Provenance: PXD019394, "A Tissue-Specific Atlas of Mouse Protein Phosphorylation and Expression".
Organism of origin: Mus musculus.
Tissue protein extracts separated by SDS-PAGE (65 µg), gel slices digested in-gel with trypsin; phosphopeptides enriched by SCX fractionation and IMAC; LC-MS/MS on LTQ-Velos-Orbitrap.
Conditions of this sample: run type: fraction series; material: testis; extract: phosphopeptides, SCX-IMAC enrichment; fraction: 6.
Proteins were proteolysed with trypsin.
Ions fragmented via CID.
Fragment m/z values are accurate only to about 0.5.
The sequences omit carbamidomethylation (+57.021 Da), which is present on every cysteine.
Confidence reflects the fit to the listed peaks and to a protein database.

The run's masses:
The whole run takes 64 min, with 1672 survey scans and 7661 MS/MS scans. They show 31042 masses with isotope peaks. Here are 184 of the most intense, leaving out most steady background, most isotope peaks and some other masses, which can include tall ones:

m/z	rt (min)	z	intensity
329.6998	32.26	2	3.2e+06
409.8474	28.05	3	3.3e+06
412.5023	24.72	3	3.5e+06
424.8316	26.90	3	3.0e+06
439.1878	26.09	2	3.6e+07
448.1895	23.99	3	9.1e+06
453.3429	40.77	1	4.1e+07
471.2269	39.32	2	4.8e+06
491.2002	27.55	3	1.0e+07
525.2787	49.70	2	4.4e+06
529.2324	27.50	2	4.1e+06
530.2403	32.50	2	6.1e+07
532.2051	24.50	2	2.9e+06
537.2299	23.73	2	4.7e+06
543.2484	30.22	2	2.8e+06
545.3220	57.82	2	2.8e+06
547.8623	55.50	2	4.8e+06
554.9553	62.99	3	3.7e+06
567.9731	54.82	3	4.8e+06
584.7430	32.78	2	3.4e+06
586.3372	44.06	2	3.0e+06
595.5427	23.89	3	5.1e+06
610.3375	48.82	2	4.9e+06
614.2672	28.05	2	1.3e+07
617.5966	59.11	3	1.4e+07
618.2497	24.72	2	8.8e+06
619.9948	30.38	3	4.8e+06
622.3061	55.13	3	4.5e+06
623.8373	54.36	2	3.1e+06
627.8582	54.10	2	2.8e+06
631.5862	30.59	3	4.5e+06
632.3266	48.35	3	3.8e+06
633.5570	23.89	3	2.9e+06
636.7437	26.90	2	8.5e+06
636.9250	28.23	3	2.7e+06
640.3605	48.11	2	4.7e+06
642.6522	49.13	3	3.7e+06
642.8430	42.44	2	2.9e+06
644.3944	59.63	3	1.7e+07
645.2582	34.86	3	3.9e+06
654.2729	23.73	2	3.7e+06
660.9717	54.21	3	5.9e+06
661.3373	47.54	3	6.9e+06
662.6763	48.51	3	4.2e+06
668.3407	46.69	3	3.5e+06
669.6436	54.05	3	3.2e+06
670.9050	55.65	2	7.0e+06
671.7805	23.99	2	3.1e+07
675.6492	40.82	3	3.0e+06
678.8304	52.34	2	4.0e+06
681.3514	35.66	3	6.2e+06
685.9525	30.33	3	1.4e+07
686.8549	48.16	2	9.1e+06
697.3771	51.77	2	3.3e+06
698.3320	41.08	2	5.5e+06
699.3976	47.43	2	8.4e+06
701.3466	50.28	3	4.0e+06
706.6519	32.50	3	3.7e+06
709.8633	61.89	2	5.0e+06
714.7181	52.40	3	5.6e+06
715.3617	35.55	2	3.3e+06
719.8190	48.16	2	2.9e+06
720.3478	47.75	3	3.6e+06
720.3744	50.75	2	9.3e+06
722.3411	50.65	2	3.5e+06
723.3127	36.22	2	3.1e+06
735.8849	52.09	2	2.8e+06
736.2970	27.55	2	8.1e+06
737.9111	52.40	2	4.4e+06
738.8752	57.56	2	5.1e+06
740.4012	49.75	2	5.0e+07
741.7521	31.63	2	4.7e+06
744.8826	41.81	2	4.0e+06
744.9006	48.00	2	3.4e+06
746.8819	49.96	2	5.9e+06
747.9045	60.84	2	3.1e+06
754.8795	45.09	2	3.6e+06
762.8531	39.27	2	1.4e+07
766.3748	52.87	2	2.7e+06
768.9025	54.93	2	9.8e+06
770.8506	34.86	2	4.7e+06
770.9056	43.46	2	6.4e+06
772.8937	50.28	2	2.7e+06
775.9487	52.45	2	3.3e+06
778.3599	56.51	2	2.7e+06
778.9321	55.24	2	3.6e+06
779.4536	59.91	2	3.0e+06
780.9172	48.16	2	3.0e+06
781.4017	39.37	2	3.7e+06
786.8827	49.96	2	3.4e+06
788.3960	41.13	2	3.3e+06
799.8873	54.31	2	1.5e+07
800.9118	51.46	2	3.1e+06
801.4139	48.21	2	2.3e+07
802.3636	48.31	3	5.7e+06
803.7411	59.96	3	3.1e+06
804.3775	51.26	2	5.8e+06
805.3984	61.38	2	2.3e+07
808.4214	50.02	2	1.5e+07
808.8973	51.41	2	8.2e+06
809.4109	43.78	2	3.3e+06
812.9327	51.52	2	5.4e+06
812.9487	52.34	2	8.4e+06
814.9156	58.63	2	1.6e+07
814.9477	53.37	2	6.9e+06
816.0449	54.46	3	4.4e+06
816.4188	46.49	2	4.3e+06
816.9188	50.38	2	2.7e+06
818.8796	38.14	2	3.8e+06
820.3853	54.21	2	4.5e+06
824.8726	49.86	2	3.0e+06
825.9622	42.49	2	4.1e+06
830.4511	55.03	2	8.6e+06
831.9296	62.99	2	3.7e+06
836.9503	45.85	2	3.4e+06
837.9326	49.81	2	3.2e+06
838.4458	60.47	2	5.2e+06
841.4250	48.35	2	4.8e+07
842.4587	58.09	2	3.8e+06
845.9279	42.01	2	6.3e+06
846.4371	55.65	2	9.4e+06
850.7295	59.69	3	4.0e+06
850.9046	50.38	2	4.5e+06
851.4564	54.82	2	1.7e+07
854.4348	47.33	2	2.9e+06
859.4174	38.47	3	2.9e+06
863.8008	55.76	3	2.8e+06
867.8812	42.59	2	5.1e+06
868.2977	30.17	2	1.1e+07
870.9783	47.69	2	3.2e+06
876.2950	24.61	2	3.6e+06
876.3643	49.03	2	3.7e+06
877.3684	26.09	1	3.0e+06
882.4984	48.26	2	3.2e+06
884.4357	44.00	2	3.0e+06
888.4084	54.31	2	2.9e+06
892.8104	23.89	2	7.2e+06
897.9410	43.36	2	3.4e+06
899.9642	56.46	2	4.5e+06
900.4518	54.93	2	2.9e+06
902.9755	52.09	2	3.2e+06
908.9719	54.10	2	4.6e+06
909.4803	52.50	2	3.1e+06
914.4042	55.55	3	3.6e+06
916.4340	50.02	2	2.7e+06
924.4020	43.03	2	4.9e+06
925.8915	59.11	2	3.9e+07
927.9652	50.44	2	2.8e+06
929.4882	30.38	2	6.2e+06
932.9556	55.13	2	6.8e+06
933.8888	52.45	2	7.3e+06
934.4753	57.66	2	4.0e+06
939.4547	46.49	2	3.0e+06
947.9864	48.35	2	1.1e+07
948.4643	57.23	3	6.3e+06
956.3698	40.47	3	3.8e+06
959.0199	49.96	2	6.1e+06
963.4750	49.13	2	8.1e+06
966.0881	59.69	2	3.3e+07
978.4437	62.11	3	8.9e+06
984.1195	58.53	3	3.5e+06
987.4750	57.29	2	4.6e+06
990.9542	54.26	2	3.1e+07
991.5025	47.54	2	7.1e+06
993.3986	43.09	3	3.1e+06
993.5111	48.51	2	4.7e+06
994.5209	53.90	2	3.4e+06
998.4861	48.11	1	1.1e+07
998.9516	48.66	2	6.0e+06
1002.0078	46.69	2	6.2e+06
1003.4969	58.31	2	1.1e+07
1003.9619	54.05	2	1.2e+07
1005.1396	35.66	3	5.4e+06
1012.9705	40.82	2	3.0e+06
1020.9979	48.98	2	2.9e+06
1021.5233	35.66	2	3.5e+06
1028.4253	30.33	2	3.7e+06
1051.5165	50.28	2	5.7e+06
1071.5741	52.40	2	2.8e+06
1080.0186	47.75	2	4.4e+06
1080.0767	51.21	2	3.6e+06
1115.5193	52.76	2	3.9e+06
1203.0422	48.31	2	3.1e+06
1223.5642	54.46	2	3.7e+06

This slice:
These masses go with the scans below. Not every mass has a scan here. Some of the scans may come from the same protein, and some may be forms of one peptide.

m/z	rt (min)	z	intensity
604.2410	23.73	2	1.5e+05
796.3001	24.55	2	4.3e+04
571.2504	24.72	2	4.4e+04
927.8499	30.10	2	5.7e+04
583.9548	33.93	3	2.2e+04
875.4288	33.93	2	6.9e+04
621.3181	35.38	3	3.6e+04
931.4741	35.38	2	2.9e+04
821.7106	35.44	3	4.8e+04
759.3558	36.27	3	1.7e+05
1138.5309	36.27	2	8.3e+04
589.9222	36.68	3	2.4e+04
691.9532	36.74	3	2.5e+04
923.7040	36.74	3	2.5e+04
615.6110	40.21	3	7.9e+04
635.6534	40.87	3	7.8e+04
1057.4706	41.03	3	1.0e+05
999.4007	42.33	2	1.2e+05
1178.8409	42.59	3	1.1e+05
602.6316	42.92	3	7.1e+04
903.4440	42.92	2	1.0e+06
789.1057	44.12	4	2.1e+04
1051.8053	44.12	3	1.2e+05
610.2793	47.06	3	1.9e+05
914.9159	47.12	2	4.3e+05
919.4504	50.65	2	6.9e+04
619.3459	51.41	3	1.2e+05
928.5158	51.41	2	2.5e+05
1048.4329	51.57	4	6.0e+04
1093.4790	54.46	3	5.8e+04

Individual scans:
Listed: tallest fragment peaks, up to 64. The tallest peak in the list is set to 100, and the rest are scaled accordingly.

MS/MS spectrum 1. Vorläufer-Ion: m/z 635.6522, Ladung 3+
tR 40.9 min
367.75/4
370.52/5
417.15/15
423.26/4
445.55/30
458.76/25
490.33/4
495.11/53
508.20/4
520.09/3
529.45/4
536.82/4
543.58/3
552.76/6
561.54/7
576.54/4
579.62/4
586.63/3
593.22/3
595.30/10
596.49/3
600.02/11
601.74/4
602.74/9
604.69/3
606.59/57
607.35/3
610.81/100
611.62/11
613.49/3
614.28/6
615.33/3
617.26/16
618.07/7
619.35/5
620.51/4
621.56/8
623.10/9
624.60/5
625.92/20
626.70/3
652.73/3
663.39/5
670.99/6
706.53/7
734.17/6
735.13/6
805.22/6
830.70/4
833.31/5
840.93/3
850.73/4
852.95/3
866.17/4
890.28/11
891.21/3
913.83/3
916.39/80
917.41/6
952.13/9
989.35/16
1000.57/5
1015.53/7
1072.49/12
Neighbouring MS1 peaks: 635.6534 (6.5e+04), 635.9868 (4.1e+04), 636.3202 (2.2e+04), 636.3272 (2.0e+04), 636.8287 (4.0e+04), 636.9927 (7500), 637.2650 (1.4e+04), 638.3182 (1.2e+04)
Explained peaks: y5 at 619.35 | y8 +PLS at 916.39 | y8++ at 458.76 | y9 +V at 1015.53 | y9++ at 508.20 | y10 +G at 1072.49 | y10++ at 536.82 | b7 at 663.39 | b8 +A at 734.17 | b9 +V at 833.31 | b9++ at 417.15 | b10 +G at 890.28 | b10++ at 445.55 | b11 +V at 989.35 | b11++ at 495.11 | b10 iso1 at 891.21 | y8 iso1 at 917.41
Assignment: [+43.0058]-HVSPAGAAVGVPLSEDEAR
Reliability: 75%
Could also be: another sequence or form (25%)
Protein: Bifunctional purine biosynthesis protein ATIC (Atic, Q9CWJ9), if the peptide is right

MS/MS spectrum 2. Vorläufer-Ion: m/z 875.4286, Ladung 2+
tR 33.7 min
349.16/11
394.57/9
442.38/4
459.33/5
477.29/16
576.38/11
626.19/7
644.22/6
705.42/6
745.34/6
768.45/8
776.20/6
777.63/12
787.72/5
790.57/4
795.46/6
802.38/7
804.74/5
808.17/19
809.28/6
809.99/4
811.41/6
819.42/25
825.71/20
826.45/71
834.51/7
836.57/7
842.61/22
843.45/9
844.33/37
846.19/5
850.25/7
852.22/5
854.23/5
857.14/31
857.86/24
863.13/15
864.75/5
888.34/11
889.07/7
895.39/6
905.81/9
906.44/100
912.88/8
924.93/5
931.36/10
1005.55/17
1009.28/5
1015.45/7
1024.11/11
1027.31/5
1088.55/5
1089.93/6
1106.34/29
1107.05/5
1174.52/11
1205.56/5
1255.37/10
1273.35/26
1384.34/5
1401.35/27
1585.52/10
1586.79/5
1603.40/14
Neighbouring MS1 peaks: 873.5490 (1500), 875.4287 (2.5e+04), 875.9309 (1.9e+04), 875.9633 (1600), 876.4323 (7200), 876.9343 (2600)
Explained peaks: y3 +TTK at 349.16 | y4 +Q at 477.29 | y5 +V at 576.38 | y6 +E at 705.42 | y7 +N at 819.42 | y8 +S at 906.44 | y9 +V at 1005.55 | y10 +T at 1106.34 | y11 +V at 1205.56 | y14++ +QDS at 768.45 | b6 at 644.22 | b7 +T at 745.34 | b8 +V at 844.33 | b9 +S at 931.36 | b11 +NE at 1174.52 | b12 +V at 1273.35 | y4-H2O at 459.33 | y7-NH3 at 802.38 | y8-H2O at 888.34 | y10-H2O at 1088.55 | b6-H2O at 626.19 | b8-H2O at 826.45 | b10-H2O at 1027.31 | b12-H2O at 1255.37 | b15-H2O at 1585.52 | b15-NH3 at 1586.79
Assignment: DVQDSVTVSNEVQTTK
Reliability: 99%
Protein: F-actin-capping protein subunit alpha-1 (Capza1, P47753)

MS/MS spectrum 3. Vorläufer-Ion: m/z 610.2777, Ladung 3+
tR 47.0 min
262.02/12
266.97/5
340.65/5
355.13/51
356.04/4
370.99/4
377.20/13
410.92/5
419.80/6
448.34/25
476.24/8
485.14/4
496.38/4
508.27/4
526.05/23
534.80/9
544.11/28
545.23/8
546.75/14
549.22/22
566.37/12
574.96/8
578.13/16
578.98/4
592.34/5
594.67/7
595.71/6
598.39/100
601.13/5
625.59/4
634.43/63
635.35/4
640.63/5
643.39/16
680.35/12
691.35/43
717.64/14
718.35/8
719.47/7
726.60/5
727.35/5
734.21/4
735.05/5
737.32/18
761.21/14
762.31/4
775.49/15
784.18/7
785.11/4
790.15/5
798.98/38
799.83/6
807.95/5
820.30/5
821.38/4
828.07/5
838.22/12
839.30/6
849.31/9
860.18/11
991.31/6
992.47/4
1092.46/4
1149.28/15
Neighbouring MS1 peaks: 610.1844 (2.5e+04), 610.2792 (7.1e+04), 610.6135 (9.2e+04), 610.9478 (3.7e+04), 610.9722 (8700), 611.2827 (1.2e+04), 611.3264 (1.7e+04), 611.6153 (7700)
Explained peaks: y2 +SR at 262.02 | y3 +D at 377.20 | y4 +A at 448.34 | y5 +T at 549.22 | y6 +M at 680.35 | y6++ at 340.65 | y7 +G at 737.32 | y8 +T at 838.22 | y8++ at 419.80 | y9++ +M at 485.14 | y10++ +V at 534.80 | y12++ +GC at 643.39 | y15++ +ESI at 807.95 | b5 at 544.11 | b6 +G at 601.13 | b7 +C at 761.21 | b8 +V at 860.18 | b9 +M at 991.31 | b10 +T at 1092.46 | b10++ at 546.75 | b11 +G at 1149.28 | b11++ at 574.96 | b12++ +M at 640.63 | b13++ +T at 691.35 | b15++ +AD at 784.18 | y9-H2O++ at 476.24 | y12-H2O++ at 634.43 | y15-H2O++ at 798.98 | y16-H2O++ at 849.31 | b11-H2O++ at 566.37 | b14-H2O++ at 717.64 | b15-H2O++ at 775.49 | b5 iso1 at 545.23 | b7 iso1 at 762.31 | y8 iso1 at 839.30 | b9 iso1 at 992.47
Assignment: ITESIGCVMTGMTADSR
Reliability: 99%
Protein: Proteasome subunit alpha type-6 (Psma6, Q9QUM9)

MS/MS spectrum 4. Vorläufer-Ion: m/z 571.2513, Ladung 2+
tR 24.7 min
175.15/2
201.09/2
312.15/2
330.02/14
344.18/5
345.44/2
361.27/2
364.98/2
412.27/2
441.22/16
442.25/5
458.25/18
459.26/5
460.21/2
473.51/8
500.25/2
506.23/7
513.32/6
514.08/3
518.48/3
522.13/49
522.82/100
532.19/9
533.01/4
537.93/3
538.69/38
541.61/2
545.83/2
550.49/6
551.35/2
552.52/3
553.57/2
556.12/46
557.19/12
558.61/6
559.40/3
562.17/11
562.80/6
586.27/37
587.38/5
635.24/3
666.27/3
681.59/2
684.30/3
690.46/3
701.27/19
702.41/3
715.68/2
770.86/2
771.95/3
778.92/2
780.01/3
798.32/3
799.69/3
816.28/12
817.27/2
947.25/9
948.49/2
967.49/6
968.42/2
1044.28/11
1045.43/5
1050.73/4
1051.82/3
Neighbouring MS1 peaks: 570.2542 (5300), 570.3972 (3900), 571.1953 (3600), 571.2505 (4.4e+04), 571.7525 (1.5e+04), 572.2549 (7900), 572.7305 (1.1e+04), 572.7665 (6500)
Explained peaks: y1 +R at 175.15 | y4 +PGE at 458.25 | y5 +Q at 586.27 | y6 +D at 701.27 | y7 +D at 816.28 | y8 +M at 947.25 | y9 +P at 1044.28 | y9++ at 522.82 | b4 at 441.22 | b5 +D at 556.12 | b9 at 967.49 | y3-NH3 at 344.18 | y7-H2O at 798.32 | b6-H2O at 666.27 | precursor-H2O++ at 562.17 | b4 iso1 at 442.25 | y4 iso1 at 459.26 | b5 iso1 at 557.19 | y5 iso1 at 587.38 | y6 iso1 at 702.41 | y7 iso1 at 817.27 | b9 iso1 at 968.42 | y9 iso1 at 1045.43
Assignment: PPMDDQPGER
Reliability: 99%
Protein: Rab GTPase-activating protein 1 (Rabgap1, A2AWA9)

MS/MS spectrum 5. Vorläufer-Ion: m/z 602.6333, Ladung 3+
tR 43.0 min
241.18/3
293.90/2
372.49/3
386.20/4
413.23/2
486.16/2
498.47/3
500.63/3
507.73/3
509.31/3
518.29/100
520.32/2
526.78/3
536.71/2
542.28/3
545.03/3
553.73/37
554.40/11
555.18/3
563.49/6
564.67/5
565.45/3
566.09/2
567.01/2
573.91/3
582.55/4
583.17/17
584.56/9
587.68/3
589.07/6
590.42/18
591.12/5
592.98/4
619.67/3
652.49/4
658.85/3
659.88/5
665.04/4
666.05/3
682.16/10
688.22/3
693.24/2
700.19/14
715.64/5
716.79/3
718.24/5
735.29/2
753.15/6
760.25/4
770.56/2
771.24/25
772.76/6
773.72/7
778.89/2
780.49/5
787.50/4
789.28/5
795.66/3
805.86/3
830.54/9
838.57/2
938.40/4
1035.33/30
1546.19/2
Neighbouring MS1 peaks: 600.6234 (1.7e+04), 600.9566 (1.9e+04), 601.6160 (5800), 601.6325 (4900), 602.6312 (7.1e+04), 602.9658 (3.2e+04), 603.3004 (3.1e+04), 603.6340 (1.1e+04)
Explained peaks: y6 at 718.24 | y8 +GY at 938.40 | y9 +P at 1035.33 | y9++ at 518.29 | y10++ +A at 553.73 | y12++ +IV at 659.88 | y13++ +G at 688.22 | y15++ +SD at 789.28 | b7 at 700.19 | b8 +A at 771.24 | b8++ at 386.20 | b15++ at 773.72 | b16++ +L at 830.54 | b6-H2O at 583.17 | b7-H2O at 682.16
Assignment: EVSDGIVAPGYEEEALK
Reliability: 99%
Protein: Bifunctional purine biosynthesis protein ATIC (Atic, Q9CWJ9)

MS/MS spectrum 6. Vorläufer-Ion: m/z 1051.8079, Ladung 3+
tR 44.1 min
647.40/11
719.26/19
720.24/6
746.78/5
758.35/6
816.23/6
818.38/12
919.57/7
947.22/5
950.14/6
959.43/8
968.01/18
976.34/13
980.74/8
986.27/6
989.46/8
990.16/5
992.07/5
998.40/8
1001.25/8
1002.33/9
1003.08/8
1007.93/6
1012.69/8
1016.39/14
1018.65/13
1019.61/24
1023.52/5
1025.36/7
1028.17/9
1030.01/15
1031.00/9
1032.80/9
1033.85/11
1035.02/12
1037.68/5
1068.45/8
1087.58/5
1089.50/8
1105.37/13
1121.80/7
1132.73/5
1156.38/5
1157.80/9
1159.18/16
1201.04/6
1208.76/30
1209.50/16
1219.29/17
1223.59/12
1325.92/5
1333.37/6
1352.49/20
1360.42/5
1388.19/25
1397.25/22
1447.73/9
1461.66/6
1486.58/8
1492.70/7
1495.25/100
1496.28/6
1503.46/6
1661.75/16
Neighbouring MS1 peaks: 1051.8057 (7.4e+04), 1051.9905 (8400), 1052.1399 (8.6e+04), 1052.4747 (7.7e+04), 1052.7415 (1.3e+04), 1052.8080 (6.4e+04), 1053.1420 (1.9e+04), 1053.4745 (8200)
Explained peaks: y7 at 719.26 | y8 +V at 818.38 | y9 +T at 919.57 | y10 +G at 976.34 | y11 +E at 1105.37 | y15 at 1492.70 | y15++ at 746.78 | y19++ at 968.01 | y20++ +E at 1032.80 | y22++ +EA at 1132.73 | b11 at 1219.29 | b12 +N at 1333.37 | b13 +Q at 1461.66 | b18++ at 989.46 | b20++ +AE at 1089.50 | b25++ at 1325.92 | b27++ +AA at 1397.25 | b28++ +T at 1447.73 | y11-H2O at 1087.58 | y20-H2O++ at 1023.52 | y24-H2O++ at 1223.59 | b9-H2O at 1001.25 | b9-NH3 at 1002.33 | b26-H2O++ at 1352.49 | b27-H2O++ at 1388.19 | b29-H2O++ at 1495.25 | y7 iso1 at 720.24
Assignment: EVSENMEAEAENQAESQTAEGTVESAATIK
Reliability: 90%
Protein: Nuclear autoantigenic sperm protein (Nasp, Q99MD9)

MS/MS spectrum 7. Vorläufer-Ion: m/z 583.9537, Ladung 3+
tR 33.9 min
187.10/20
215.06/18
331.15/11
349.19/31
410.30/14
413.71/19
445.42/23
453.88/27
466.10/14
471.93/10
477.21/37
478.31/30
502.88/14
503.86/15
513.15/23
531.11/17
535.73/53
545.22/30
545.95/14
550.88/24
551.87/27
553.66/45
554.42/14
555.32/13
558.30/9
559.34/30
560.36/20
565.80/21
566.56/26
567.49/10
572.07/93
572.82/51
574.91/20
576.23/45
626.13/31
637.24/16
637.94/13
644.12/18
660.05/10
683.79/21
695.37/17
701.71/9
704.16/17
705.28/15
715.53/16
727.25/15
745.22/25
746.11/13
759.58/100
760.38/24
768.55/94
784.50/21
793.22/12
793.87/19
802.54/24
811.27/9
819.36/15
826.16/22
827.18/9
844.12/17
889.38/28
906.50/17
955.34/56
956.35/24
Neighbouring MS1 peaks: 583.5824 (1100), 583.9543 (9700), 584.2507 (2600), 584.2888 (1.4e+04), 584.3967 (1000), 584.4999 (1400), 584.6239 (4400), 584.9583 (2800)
The same neutral mass as scan 2, in a different charge state and at about the same time. The peaks in common include scan 2's b7, y3, y4, y5, y7, y8 and y14++.
Explained peaks: y3 +TTK at 349.19 | y4 +Q at 477.21 | y5 +V at 576.23 | y7 +NE at 819.36 | y7++ at 410.30 | y8 +S at 906.50 | y8++ at 453.88 | y10++ +TV at 553.66 | y14++ at 768.55 | b2 +DV at 215.06 | b5 +QDS at 545.22 | b7 +VT at 745.22 | b9++ +VS at 466.10 | b12++ +NEV at 637.24 | b15++ +QTT at 802.54 | y3-H2O at 331.15 | y5-H2O at 558.30 | y8-NH3 at 889.38 | b7-H2O at 727.25 | a2 at 187.10 | b7 iso1 at 746.11
Assignment: DVQDSVTVSNEVQTTK
Reliability: 99%
Protein: F-actin-capping protein subunit alpha-1 (Capza1, P47753)

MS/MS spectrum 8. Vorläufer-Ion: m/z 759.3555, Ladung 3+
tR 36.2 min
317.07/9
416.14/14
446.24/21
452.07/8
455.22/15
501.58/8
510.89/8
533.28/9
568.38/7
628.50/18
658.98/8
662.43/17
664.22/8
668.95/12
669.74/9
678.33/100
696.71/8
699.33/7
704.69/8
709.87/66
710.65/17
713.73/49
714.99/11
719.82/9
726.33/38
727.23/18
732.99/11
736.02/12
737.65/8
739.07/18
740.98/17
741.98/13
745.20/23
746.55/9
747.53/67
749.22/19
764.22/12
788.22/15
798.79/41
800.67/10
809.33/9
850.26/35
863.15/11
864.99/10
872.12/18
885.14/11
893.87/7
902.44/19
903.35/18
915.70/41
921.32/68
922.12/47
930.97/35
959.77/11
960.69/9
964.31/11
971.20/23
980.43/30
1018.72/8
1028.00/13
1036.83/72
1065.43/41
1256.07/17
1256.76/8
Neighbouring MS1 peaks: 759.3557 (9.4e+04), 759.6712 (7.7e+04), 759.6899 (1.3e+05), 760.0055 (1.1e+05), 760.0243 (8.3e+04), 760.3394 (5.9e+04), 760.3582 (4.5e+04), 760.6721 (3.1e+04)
Explained peaks: y3 +LGK at 317.07 | y4 +E at 446.24 | y5 +S at 533.28 | y7 +SE at 749.22 | y8 +T at 850.26 | y9 +A at 921.32 | y10++ +V at 510.89 | y13++ +KDQ at 696.71 | y14++ +P at 745.20 | y15++ +E at 809.33 | y17++ +GE at 902.44 | y18++ +G at 930.97 | b4 at 416.14 | b8 at 788.22 | b9 +P at 885.14 | b13++ at 678.33 | b14++ +A at 713.73 | b15++ +T at 764.22 | b18++ +SES at 915.70 | b20++ +EL at 1036.83 | b21++ +G at 1065.43 | y16-H2O++ at 864.99 | b14-H2O++ at 704.69 | b16-H2O++ at 798.79 | b20-H2O++ at 1028.00 | b19++ or y19++ at 980.43 | y9 iso1 at 922.12
Assignment: [+43.0058]-SADVGGEEPKDQVATSESELGK
Reliability: 85%
Could also be: another sequence or form (15%)
Protein: Nuclear autoantigenic sperm protein (Nasp, Q99MD9)

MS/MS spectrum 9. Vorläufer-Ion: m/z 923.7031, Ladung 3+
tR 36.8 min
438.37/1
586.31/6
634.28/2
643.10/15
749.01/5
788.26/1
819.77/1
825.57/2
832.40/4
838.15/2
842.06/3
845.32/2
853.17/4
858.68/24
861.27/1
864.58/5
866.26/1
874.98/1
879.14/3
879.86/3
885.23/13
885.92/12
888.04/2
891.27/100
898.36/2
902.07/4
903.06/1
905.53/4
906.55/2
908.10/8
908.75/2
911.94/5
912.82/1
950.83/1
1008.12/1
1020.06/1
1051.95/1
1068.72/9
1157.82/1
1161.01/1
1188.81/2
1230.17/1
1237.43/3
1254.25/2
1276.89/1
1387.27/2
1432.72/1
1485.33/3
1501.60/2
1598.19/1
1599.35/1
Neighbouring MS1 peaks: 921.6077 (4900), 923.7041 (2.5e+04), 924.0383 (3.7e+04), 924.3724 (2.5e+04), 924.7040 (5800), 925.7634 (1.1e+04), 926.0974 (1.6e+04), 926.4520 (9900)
Explained peaks: y11++ at 586.31 | y12++ +L at 643.10 | y14++ +PD at 749.01 | y15++ +S[+79.9663] at 832.40 | y22++ at 1237.43 | y22+++ at 825.57 | b12 at 1485.33 | y19++ or b18++ at 1068.72 | precursor-H3PO4+++ at 891.27
Assignment: S[+79.9663]KGNS[+79.9663]PSCQS[+79.9663]PDLPGINRGEETAK
Reliability: 75%
Could also be: another sequence or form (25%)
Protein: Zinc finger protein 106 (Znf106, O88466), if the peptide is right

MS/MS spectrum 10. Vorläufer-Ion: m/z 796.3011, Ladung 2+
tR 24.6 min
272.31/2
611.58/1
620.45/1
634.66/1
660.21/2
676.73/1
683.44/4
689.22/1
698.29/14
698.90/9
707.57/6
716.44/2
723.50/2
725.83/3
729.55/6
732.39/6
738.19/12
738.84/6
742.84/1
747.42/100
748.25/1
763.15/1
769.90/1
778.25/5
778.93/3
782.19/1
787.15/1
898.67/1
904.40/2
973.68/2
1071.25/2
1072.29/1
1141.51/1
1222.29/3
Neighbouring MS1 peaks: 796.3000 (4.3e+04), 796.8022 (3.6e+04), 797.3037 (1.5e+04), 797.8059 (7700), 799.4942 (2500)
Explained peaks: y2 +PR at 272.31 | y9 at 1071.25 | y13++ at 732.39 | y9-H3PO4 at 973.68 | y11-H3PO4 at 1141.51 | y13-H3PO4++ at 683.44 | precursor-H3PO4++ at 747.42 | y9 iso1 at 1072.29
Assignment: AGGS[+79.9663]PASYHGSTS[+79.9663]PR
Reliability: 55%
Could also be: AGGS[+79.9663]PAS[+79.9663]YHGSTSPR (15%); AGGS[+79.9663]PASYHGS[+79.9663]TSPR (10%); another sequence or form (20%)
Protein: Epsin-2 (Epn2, Q8CHU3), if the peptide is right

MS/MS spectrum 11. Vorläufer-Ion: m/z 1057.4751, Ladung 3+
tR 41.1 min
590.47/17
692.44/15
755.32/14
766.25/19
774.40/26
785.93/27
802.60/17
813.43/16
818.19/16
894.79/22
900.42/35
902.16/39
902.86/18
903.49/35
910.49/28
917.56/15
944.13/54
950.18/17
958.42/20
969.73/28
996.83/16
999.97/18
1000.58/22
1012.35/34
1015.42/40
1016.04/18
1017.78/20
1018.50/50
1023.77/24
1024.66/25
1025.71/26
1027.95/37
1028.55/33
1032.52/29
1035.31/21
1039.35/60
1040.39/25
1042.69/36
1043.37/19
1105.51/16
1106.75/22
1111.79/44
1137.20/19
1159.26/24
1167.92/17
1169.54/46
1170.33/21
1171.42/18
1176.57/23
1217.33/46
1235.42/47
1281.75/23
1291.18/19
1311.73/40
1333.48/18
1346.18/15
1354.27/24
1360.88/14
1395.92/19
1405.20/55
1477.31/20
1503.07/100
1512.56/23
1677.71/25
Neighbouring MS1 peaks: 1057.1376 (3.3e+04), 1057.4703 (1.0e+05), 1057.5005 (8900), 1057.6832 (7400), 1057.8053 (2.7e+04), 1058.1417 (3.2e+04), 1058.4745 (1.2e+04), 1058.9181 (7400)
Explained peaks: y6 at 590.47 | y11 at 1105.51 | y12 +A at 1176.57 | y20++ at 1032.52 | b9 at 1035.31 | b11 +AE at 1235.42 | b15 at 1677.71 | b27++ at 1405.20 | y10-H2O at 958.42 | y26-H2O++ at 1354.27 | b24-H2O++ at 1281.75 | b29-H2O++ at 1503.07 | b7-NH3 or y8 at 818.19 | b23-H2O++ or b11-H2O at 1217.33
Assignment: EVSENM[+15.9949]EAEAENQAESQTAEGTVESAATIK picked at isotope +1
Reliability: 90%
Protein: Nuclear autoantigenic sperm protein (Nasp, Q99MD9)

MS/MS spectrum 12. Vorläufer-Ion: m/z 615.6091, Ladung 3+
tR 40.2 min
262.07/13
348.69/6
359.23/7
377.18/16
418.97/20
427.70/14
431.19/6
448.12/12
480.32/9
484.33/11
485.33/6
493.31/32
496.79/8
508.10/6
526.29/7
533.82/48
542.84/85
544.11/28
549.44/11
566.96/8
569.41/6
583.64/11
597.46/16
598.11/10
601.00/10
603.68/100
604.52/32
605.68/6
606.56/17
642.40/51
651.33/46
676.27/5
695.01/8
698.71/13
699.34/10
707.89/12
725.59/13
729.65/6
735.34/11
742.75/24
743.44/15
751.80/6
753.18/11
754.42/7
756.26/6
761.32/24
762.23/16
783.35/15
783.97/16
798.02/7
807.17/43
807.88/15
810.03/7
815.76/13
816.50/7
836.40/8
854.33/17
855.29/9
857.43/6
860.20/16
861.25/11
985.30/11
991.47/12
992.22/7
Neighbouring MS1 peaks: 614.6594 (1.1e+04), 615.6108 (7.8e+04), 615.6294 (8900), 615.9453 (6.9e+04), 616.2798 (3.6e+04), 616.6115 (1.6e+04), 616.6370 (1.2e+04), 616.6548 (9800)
Against scan 3, the neutral mass is about 15.99 Da heavier. Recurring here: that scan's b7, b9, y2, y3 and y4. Moved by the same mass, divided by the ion's charge: that scan's y6++ to 348.69, y7 to 753.18, y8 to 854.33, y8++ to 427.70, y9++ to 493.31.
Explained peaks: y2 +SR at 262.07 | y3 +D at 377.18 | y4 +A at 448.12 | y6++ +M[+15.9949]T at 348.69 | y7 +G at 753.18 | y8 +T at 854.33 | y8++ at 427.70 | y9 +M at 985.30 | y9++ at 493.31 | y10++ +V at 542.84 | y12++ +GC at 651.33 | y13++ +I at 707.89 | y14++ +S at 751.80 | y15++ +E at 815.76 | b7 at 761.32 | b9 +VM at 991.47 | y3-H2O at 359.23 | y10-H2O++ at 533.82 | y12-H2O++ at 642.40 | y16-H2O++ at 857.43 | b5-H2O at 526.29 | b15-H2O++ at 783.35 | y8 iso1 at 855.29
Assignment: ITESIGCVMTGM[+15.9949]TADSR
Reliability: 99%
Protein: Proteasome subunit alpha type-6 (Psma6, Q9QUM9)

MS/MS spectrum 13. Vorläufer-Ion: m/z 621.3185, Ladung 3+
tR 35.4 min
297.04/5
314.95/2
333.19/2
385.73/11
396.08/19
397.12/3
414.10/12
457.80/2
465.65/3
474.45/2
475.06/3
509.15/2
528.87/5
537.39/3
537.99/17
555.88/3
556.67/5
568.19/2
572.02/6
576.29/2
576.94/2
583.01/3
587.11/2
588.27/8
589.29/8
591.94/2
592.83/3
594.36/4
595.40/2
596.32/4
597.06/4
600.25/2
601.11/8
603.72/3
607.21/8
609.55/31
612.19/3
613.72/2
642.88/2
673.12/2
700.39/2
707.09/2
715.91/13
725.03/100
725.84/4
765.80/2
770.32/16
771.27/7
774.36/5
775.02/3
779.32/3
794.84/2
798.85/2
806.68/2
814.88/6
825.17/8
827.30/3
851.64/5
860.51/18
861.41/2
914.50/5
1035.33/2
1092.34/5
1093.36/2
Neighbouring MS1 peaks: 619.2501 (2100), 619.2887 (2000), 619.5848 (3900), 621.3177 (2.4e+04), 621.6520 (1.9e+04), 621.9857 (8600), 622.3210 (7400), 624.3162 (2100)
Explained peaks: y8 at 770.32 | y8++ at 385.73 | y9 +G at 827.30 | y10 +S at 914.50 | y13++ +HAT at 612.19 | y15++ +PQ at 725.03 | y16++ +V at 774.36 | y18++ +AT at 860.51 | b10 at 1035.33 | b11 +G at 1092.34 | b17++ at 814.88 | y15-H2O++ at 715.91 | b3-H2O at 297.04 | b4-H2O at 396.08 | b4 or y9++ at 414.10 | b4-H2O iso1 at 397.12 | y8 iso1 at 771.27 | b11 iso1 at 1093.36
Assignment: [+43.0058]-VATVPQHATSGPGPADVSK
Reliability: 85%
Could also be: another sequence or form (15%)
Protein: Filamin-A (Flna, Q8BTM8)

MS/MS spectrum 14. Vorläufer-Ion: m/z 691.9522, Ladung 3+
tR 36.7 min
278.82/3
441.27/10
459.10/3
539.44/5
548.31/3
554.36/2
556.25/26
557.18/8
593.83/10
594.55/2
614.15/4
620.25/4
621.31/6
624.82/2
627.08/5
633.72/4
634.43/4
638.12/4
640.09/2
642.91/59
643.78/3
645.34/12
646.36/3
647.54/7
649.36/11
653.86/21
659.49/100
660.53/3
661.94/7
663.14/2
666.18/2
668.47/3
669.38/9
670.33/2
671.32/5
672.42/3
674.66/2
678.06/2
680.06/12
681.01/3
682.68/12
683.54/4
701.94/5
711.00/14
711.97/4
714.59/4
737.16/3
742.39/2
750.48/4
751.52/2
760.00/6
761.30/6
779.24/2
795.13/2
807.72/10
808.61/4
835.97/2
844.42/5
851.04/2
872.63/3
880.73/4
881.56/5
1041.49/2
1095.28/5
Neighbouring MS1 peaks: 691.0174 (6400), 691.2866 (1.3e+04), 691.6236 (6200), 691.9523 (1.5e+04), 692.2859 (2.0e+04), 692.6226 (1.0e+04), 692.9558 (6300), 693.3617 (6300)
Explained peaks: y4 at 459.10 | y5 +P at 556.25 | y6 +L at 669.38 | y8 +PD at 881.56 | b10-H3PO4 at 1095.28 | b10-H3PO4++ at 548.31 | b13-H3PO4++ at 711.00 | y4-H2O or y8++ at 441.27 | precursor-H3PO4+++ at 659.49 | y5 iso1 at 557.18 | y6 iso1 at 670.33
Assignment: SKGNS[+79.9663]PSCQS[+79.9663]PDLPGINR
Reliability: 75%
Could also be: S[+79.9663]KGNSPSCQS[+79.9663]PDLPGINR (15%); SKGNSPS[+79.9663]CQS[+79.9663]PDLPGINR (5%)
Protein: Zinc finger protein 106 (Znf106, O88466)

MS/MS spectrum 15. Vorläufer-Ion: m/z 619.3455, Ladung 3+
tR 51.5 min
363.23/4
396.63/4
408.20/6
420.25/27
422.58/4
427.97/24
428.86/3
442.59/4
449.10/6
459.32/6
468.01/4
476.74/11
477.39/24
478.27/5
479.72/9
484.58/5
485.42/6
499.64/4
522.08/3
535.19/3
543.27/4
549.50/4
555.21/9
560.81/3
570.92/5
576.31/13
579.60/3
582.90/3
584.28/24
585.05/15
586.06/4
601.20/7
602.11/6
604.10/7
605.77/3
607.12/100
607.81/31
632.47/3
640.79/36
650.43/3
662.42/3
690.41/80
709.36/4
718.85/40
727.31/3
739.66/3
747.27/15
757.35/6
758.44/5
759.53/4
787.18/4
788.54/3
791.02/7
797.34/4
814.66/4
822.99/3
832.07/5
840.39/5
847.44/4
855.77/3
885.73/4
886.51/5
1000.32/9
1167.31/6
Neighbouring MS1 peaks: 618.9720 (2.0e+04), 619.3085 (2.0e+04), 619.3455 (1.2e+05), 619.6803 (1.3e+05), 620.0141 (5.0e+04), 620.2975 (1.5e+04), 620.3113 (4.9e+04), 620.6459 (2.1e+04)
Explained peaks: y4 at 420.25 | y5 +G at 477.39 | y6 +V at 576.31 | b7 at 840.39 | b10++ +DIV at 584.28 | b11++ +L at 640.79 | b11+++ at 427.97 | b12++ +V at 690.41 | b13++ +G at 718.85 | b13+++ at 479.72 | b14++ +G at 747.27 | b15++ +S at 791.02
Assignment: M[+15.9949]DKAKIHDIVLVGGSTR
Reliability: 90%
Protein: Heat shock 70 kDa protein 1-like (Hspa1l, P16627)

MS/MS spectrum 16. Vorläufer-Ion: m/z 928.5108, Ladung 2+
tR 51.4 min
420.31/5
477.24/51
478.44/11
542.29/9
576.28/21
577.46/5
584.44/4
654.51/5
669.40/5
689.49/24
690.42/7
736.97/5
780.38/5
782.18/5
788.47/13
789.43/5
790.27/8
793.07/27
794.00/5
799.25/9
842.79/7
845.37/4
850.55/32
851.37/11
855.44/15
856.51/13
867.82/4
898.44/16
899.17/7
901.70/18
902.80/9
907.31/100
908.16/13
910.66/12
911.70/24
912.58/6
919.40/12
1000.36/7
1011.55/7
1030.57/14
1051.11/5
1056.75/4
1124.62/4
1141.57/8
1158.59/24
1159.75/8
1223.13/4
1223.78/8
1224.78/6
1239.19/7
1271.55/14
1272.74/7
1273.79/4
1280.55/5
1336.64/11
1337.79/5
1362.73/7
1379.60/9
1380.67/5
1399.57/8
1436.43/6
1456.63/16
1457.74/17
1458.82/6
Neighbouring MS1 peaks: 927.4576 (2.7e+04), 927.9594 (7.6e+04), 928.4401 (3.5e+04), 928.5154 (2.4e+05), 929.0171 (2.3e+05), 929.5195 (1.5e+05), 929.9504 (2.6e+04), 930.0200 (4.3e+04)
The same neutral mass as scan 15, at another charge and at about the same time. The peaks in common include scan 15's y4, y5 and y6.
Explained peaks: y4 at 420.31 | y5 +G at 477.24 | y6 +V at 576.28 | y7 +L at 689.49 | y8 +V at 788.47 | y9 +I at 901.70 | y16++ at 855.44 | b11 at 1280.55 | b12 +V at 1379.60 | b12-NH3 at 1362.73 | precursor-H2O++ at 919.40 | y5 iso1 at 478.44 | y7 iso1 at 690.42 | y8 iso1 at 789.43 | y9 iso1 at 902.80 | b12 iso1 at 1380.67
Assignment: M[+15.9949]DKAKIHDIVLVGGSTR
Reliability: 98%
Protein: Heat shock 70 kDa protein 1-like (Hspa1l, P16627)

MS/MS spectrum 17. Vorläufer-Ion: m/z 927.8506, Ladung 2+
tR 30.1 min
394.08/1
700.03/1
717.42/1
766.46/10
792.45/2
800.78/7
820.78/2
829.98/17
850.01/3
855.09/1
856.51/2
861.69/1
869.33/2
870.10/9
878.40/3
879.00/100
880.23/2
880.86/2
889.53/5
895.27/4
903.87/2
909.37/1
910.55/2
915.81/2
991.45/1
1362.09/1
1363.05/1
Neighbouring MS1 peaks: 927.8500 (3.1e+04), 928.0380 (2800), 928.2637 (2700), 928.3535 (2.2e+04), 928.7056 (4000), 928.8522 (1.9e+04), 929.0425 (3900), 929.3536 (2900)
Explained peaks: y12++ at 766.46 | y13++ +S[+79.9663] at 850.01 | y13-H3PO4++ at 800.78 | precursor-H3PO4++ at 879.00
Assignment: GVS[+79.9663]DEDT[+79.9663]DEEKETLK
Reliability: 70%
Could also be: GVS[+79.9663]DEDTDEEKET[+79.9663]LK (15%)
Protein: Rab GTPase-activating protein 1 (Rabgap1, A2AWA9)

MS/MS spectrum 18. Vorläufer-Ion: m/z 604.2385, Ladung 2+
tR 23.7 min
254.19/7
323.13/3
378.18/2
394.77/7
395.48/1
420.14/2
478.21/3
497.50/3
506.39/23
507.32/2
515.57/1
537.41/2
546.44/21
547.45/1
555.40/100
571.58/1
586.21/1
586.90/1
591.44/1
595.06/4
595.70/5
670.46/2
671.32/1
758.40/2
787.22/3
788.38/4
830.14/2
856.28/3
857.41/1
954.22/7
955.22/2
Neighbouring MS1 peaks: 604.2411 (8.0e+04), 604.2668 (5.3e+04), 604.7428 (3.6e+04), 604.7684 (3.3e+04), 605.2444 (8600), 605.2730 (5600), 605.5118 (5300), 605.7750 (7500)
Explained peaks: none
Assignment: no reliable match

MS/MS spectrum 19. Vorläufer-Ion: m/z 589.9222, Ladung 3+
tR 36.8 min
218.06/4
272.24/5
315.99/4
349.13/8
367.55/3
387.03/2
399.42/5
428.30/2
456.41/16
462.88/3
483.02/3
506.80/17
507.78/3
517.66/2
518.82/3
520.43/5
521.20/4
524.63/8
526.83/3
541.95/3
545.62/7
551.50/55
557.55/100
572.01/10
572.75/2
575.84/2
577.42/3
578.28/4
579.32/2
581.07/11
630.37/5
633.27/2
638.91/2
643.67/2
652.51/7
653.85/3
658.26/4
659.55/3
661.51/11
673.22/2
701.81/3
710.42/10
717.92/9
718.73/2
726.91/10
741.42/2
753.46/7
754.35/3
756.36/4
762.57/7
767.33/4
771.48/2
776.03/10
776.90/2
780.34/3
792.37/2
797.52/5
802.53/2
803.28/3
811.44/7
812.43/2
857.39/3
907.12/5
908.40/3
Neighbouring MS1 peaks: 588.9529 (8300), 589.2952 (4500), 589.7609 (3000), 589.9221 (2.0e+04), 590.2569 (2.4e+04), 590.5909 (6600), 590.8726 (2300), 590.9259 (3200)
Explained peaks: y2 +AK at 218.06 | y3 +M at 349.13 | y6 +PAL at 630.37 | y8++ +NS[+79.9663] at 456.41 | y9++ +T at 506.80 | b7 at 756.36 | b8 +T at 857.39 | b13++ at 710.42 | b14++ +M at 776.03 | b7-H3PO4 at 658.26 | b13-H3PO4++ at 661.51 | b14-H3PO4++ at 726.91 | b15-H3PO4++ at 762.57 | precursor-H3PO4+++ at 557.55
Assignment: HPPGS[+79.9663]SITNS[+79.9663]PALMAK
Reliability: 65%
Could also be: HPPGSS[+79.9663]ITNS[+79.9663]PALMAK (30%)
Protein: DENN domain-containing protein 4C (Dennd4c, A6H8H2)

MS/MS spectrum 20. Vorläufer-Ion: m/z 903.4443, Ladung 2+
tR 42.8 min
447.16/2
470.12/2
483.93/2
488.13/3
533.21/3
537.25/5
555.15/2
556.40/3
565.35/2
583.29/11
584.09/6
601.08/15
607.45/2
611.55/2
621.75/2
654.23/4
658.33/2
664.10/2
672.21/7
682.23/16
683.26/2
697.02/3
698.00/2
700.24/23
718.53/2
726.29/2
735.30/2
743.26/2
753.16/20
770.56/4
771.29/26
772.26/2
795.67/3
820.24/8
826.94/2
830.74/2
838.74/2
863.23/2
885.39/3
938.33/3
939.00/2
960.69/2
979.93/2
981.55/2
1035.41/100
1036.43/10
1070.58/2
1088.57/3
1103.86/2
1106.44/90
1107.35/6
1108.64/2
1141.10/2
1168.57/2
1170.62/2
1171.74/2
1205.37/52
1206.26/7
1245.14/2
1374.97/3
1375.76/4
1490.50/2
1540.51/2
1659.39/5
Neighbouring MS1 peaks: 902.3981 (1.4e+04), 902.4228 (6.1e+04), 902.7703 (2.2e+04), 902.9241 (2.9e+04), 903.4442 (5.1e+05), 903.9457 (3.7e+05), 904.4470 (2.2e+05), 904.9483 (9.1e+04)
The same neutral mass as scan 5, in a different charge state and at about the same time. The peaks in common include scan 5's b7, b8, y8 and y9.
Explained peaks: y8 at 938.33 | y9 +P at 1035.41 | y10 +A at 1106.44 | y11 +V at 1205.37 | y13 +GI at 1375.76 | y14 +D at 1490.50 | b5 at 488.13 | b6 +I at 601.08 | b7 +V at 700.24 | b8 +A at 771.29 | b5-H2O at 470.12 | b6-H2O at 583.29 | b7-H2O at 682.23 | b8-H2O at 753.16 | b11-H2O at 1070.58 | a7 at 672.21 | a8 at 743.26 | b7-H2O iso1 at 683.26 | b8 iso1 at 772.26 | y9 iso1 at 1036.43 | y10 iso1 at 1107.35 | y11 iso1 at 1206.26
Assignment: EVSDGIVAPGYEEEALK
Reliability: 99%
Protein: Bifunctional purine biosynthesis protein ATIC (Atic, Q9CWJ9)

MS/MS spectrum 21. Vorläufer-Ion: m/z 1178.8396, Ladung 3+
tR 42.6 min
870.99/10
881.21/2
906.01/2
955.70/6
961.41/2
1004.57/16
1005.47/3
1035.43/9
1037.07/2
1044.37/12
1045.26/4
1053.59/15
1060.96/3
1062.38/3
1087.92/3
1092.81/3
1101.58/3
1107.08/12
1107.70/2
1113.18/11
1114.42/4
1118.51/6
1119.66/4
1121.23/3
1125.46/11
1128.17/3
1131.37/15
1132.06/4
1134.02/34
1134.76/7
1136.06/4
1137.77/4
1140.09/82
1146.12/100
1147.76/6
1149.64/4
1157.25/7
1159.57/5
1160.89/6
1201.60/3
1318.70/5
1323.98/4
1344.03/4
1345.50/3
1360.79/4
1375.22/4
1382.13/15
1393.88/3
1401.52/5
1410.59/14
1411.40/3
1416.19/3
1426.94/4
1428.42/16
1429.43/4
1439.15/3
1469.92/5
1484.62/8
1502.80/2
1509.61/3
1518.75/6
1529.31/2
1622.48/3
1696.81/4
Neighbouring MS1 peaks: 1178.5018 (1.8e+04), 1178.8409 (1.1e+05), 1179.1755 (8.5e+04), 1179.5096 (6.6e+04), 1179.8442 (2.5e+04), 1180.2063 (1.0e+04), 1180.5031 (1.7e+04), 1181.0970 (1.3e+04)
Explained peaks: y8 at 1062.38 | y16++ at 870.99 | y19++ +PTS[+79.9663] at 1053.59 | b13 at 1428.42 | b26++ at 1382.13 | y9-H3PO4 at 1035.43 | y19-H3PO4++ at 1004.57 | y20-H3PO4++ at 1060.96 | b29-H3PO4++ at 1518.75 | y8-H2O or y19-H2O++ at 1044.37 | precursor-H3PO4+++ at 1146.12 | b13 iso1 at 1429.43
Assignment: AMVQVSDQTMHSIPTS[+79.9663]PSHGSAAAYQGFS[+79.9663]PQR picked at isotope +1
Reliability: 60%
Could also be: AMVQVSDQTMHSIPTSPSHGS[+79.9663]AAAYQGFS[+79.9663]PQR picked at isotope +1 (10%); AMVQVSDQTMHSIPT[+79.9663]SPSHGSAAAYQGFS[+79.9663]PQR picked at isotope +1 (5%); another sequence or form (25%)
Protein: Pleckstrin homology domain containing, family A member 5 (Plekha5, E9Q6H8), if the peptide is right

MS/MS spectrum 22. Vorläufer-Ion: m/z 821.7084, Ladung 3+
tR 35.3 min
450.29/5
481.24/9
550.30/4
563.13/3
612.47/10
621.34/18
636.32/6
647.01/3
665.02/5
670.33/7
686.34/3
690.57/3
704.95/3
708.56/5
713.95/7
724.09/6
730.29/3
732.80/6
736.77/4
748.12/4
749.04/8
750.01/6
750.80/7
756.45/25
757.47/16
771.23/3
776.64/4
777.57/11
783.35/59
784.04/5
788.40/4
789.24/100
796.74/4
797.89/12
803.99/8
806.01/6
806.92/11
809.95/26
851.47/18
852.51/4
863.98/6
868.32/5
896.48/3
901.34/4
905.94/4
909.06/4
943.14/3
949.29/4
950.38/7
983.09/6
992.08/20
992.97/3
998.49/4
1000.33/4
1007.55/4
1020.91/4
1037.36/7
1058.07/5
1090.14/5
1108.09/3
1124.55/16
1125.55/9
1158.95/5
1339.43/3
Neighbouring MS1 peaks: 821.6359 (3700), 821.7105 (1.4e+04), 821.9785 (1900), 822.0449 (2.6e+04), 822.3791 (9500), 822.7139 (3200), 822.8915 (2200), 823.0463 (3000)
Explained peaks: y4 at 450.29 | y6 +SV at 636.32 | y8 +NT at 851.47 | y9 +V at 950.38 | y11 +SS at 1124.55 | y12++ +V at 612.47 | y15++ +PSG at 732.80 | y19++ at 992.08 | y21++ +PV at 1090.14 | b5 at 481.24 | b13 at 1339.43 | b13++ at 670.33 | b14++ +S at 713.95 | b16++ +SV at 806.92 | b17++ +N at 863.98 | b20++ +TSV at 1007.55 | b21++ +T at 1058.07 | b23++ +TT at 1158.95 | b6-H3PO4 at 550.30 | b9-H3PO4 at 901.34 | b16-H2O++ at 797.89 | b19-H3PO4++ at 909.06 | precursor-H3PO4+++ at 789.24 | y8 iso1 at 852.51
Assignment: GRAPVS[+79.9663]PSS[+79.9663]PSGVSSVNTSVTTTK
Reliability: 65%
Could also be: GRAPVS[+79.9663]PS[+79.9663]SPSGVSSVNTSVTTTK (20%); GRAPVSPS[+79.9663]S[+79.9663]PSGVSSVNTSVTTTK (5%)
Protein: Golgin subfamily A member 5 (Golga5, Q9QYE6)

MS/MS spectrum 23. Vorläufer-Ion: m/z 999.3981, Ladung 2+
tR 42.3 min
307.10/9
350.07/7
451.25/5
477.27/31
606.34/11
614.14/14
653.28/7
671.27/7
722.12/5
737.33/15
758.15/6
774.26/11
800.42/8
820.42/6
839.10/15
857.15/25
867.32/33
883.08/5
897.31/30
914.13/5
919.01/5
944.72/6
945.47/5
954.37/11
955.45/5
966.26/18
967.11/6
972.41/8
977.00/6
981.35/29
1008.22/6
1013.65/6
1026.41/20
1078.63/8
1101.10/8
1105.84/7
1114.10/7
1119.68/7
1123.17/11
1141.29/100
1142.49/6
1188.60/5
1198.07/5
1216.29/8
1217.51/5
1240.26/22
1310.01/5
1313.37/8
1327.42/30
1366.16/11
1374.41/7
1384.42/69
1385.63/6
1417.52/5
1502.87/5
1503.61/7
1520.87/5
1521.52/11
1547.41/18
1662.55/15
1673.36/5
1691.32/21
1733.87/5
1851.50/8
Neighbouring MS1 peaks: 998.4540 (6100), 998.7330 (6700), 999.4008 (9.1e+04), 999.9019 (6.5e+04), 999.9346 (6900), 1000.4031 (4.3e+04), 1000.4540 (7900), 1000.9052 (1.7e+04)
Explained peaks: y2 +CK at 307.10 | y4 +GI at 477.27 | y5 +E at 606.34 | y6 +M at 737.33 | y7 +C at 897.31 | y8 +E at 1026.41 | y9 +D at 1141.29 | y10 +V at 1240.26 | y11 +S at 1327.42 | y12 +G at 1384.42 | y13 +Y at 1547.41 | y13++ at 774.26 | y14 +D at 1662.55 | y15++ +A at 867.32 | b4 at 451.25 | b5 +Y at 614.14 | b6 +G at 671.27 | b7 +S at 758.15 | b8 +V at 857.15 | b9 +D at 972.41 | b10 +E at 1101.10 | b13 +CME at 1521.52 | b15 +GI at 1691.32 | b16 +C at 1851.50 | y8-H2O at 1008.22 | b6-H2O at 653.28 | b8-H2O at 839.10 | b9-H2O at 954.37 | b12-H2O at 1374.41 | b13-H2O at 1503.61 | b15-H2O at 1673.36 | b9-H2O iso1 at 955.45
Assignment: TYADYGSVDECMEGICK
Reliability: 99%
Protein: Enhancer of rudimentary homolog (1700018B24Rik, Q9D9P6)

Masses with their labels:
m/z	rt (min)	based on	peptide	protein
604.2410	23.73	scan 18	unknown	-
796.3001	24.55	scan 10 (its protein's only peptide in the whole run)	AGGS[+79.9663]PASYHGSTS[+79.9663]PR (uncertain)	Epn2, if the peptide is right (rests on one peptide)
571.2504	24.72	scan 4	PPMDDQPGER	Rabgap1
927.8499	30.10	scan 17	GVS[+79.9663]DEDT[+79.9663]DEEKETLK (site uncertain)	Rabgap1
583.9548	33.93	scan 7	DVQDSVTVSNEVQTTK	Capza1
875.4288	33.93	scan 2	DVQDSVTVSNEVQTTK	Capza1
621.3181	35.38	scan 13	[+43.0058]-VATVPQHATSGPGPADVSK	Flna
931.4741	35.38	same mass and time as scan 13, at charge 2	[+43.0058]-VATVPQHATSGPGPADVSK	Flna
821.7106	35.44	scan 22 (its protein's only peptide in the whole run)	GRAPVS[+79.9663]PSS[+79.9663]PSGVSSVNTSVTTTK (site uncertain)	Golga5 (rests on one peptide)
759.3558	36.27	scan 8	[+43.0058]-SADVGGEEPKDQVATSESELGK	Nasp
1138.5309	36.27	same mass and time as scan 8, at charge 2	[+43.0058]-SADVGGEEPKDQVATSESELGK	Nasp
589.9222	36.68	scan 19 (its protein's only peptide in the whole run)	HPPGS[+79.9663]SITNS[+79.9663]PALMAK (site uncertain)	Dennd4c (rests on one peptide)
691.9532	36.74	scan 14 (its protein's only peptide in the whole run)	SKGNS[+79.9663]PSCQS[+79.9663]PDLPGINR (site uncertain)	Znf106 (rests on one peptide)
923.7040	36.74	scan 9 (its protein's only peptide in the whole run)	S[+79.9663]KGNS[+79.9663]PSCQS[+79.9663]PDLPGINRGEETAK (uncertain)	Znf106, if the peptide is right (rests on one peptide)
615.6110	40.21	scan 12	ITESIGCVMTGM[+15.9949]TADSR	Psma6
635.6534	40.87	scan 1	[+43.0058]-HVSPAGAAVGVPLSEDEAR (uncertain)	Atic, if the peptide is right
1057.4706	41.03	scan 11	EVSENM[+15.9949]EAEAENQAESQTAEGTVESAATIK picked at isotope +1	Nasp
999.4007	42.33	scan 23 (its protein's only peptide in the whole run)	TYADYGSVDECMEGICK	Enhancer of rudimentary homolog (Q9D9P6) (rests on one peptide)
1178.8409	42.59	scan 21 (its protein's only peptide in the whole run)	AMVQVSDQTMHSIPTS[+79.9663]PSHGSAAAYQGFS[+79.9663]PQR picked at isotope +1 (uncertain)	Plekha5, if the peptide is right (rests on one peptide)
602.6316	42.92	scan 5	EVSDGIVAPGYEEEALK	Atic
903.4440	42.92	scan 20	EVSDGIVAPGYEEEALK	Atic
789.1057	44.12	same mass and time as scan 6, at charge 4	EVSENMEAEAENQAESQTAEGTVESAATIK	Nasp
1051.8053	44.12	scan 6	EVSENMEAEAENQAESQTAEGTVESAATIK	Nasp
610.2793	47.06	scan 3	ITESIGCVMTGMTADSR	Psma6
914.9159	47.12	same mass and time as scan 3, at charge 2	ITESIGCVMTGMTADSR	Psma6
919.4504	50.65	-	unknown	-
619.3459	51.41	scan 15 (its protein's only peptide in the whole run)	M[+15.9949]DKAKIHDIVLVGGSTR	Hspa1l (rests on one peptide)
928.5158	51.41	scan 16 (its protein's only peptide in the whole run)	M[+15.9949]DKAKIHDIVLVGGSTR	Hspa1l (rests on one peptide)
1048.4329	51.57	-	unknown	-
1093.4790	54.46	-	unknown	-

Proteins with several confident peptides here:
- Scans 4 and 17: 2 peptides of Rab GTPase-activating protein 1 (Rabgap1, A2AWA9). These scans cover residues 71-80 and 985-999 of its 1064 residues.
- Scans 6, 8 and 11: 2 peptides of Nuclear autoantigenic sperm protein (Nasp, Q99MD9). These scans cover residues 304-325 and 740-769 of its 773 residues.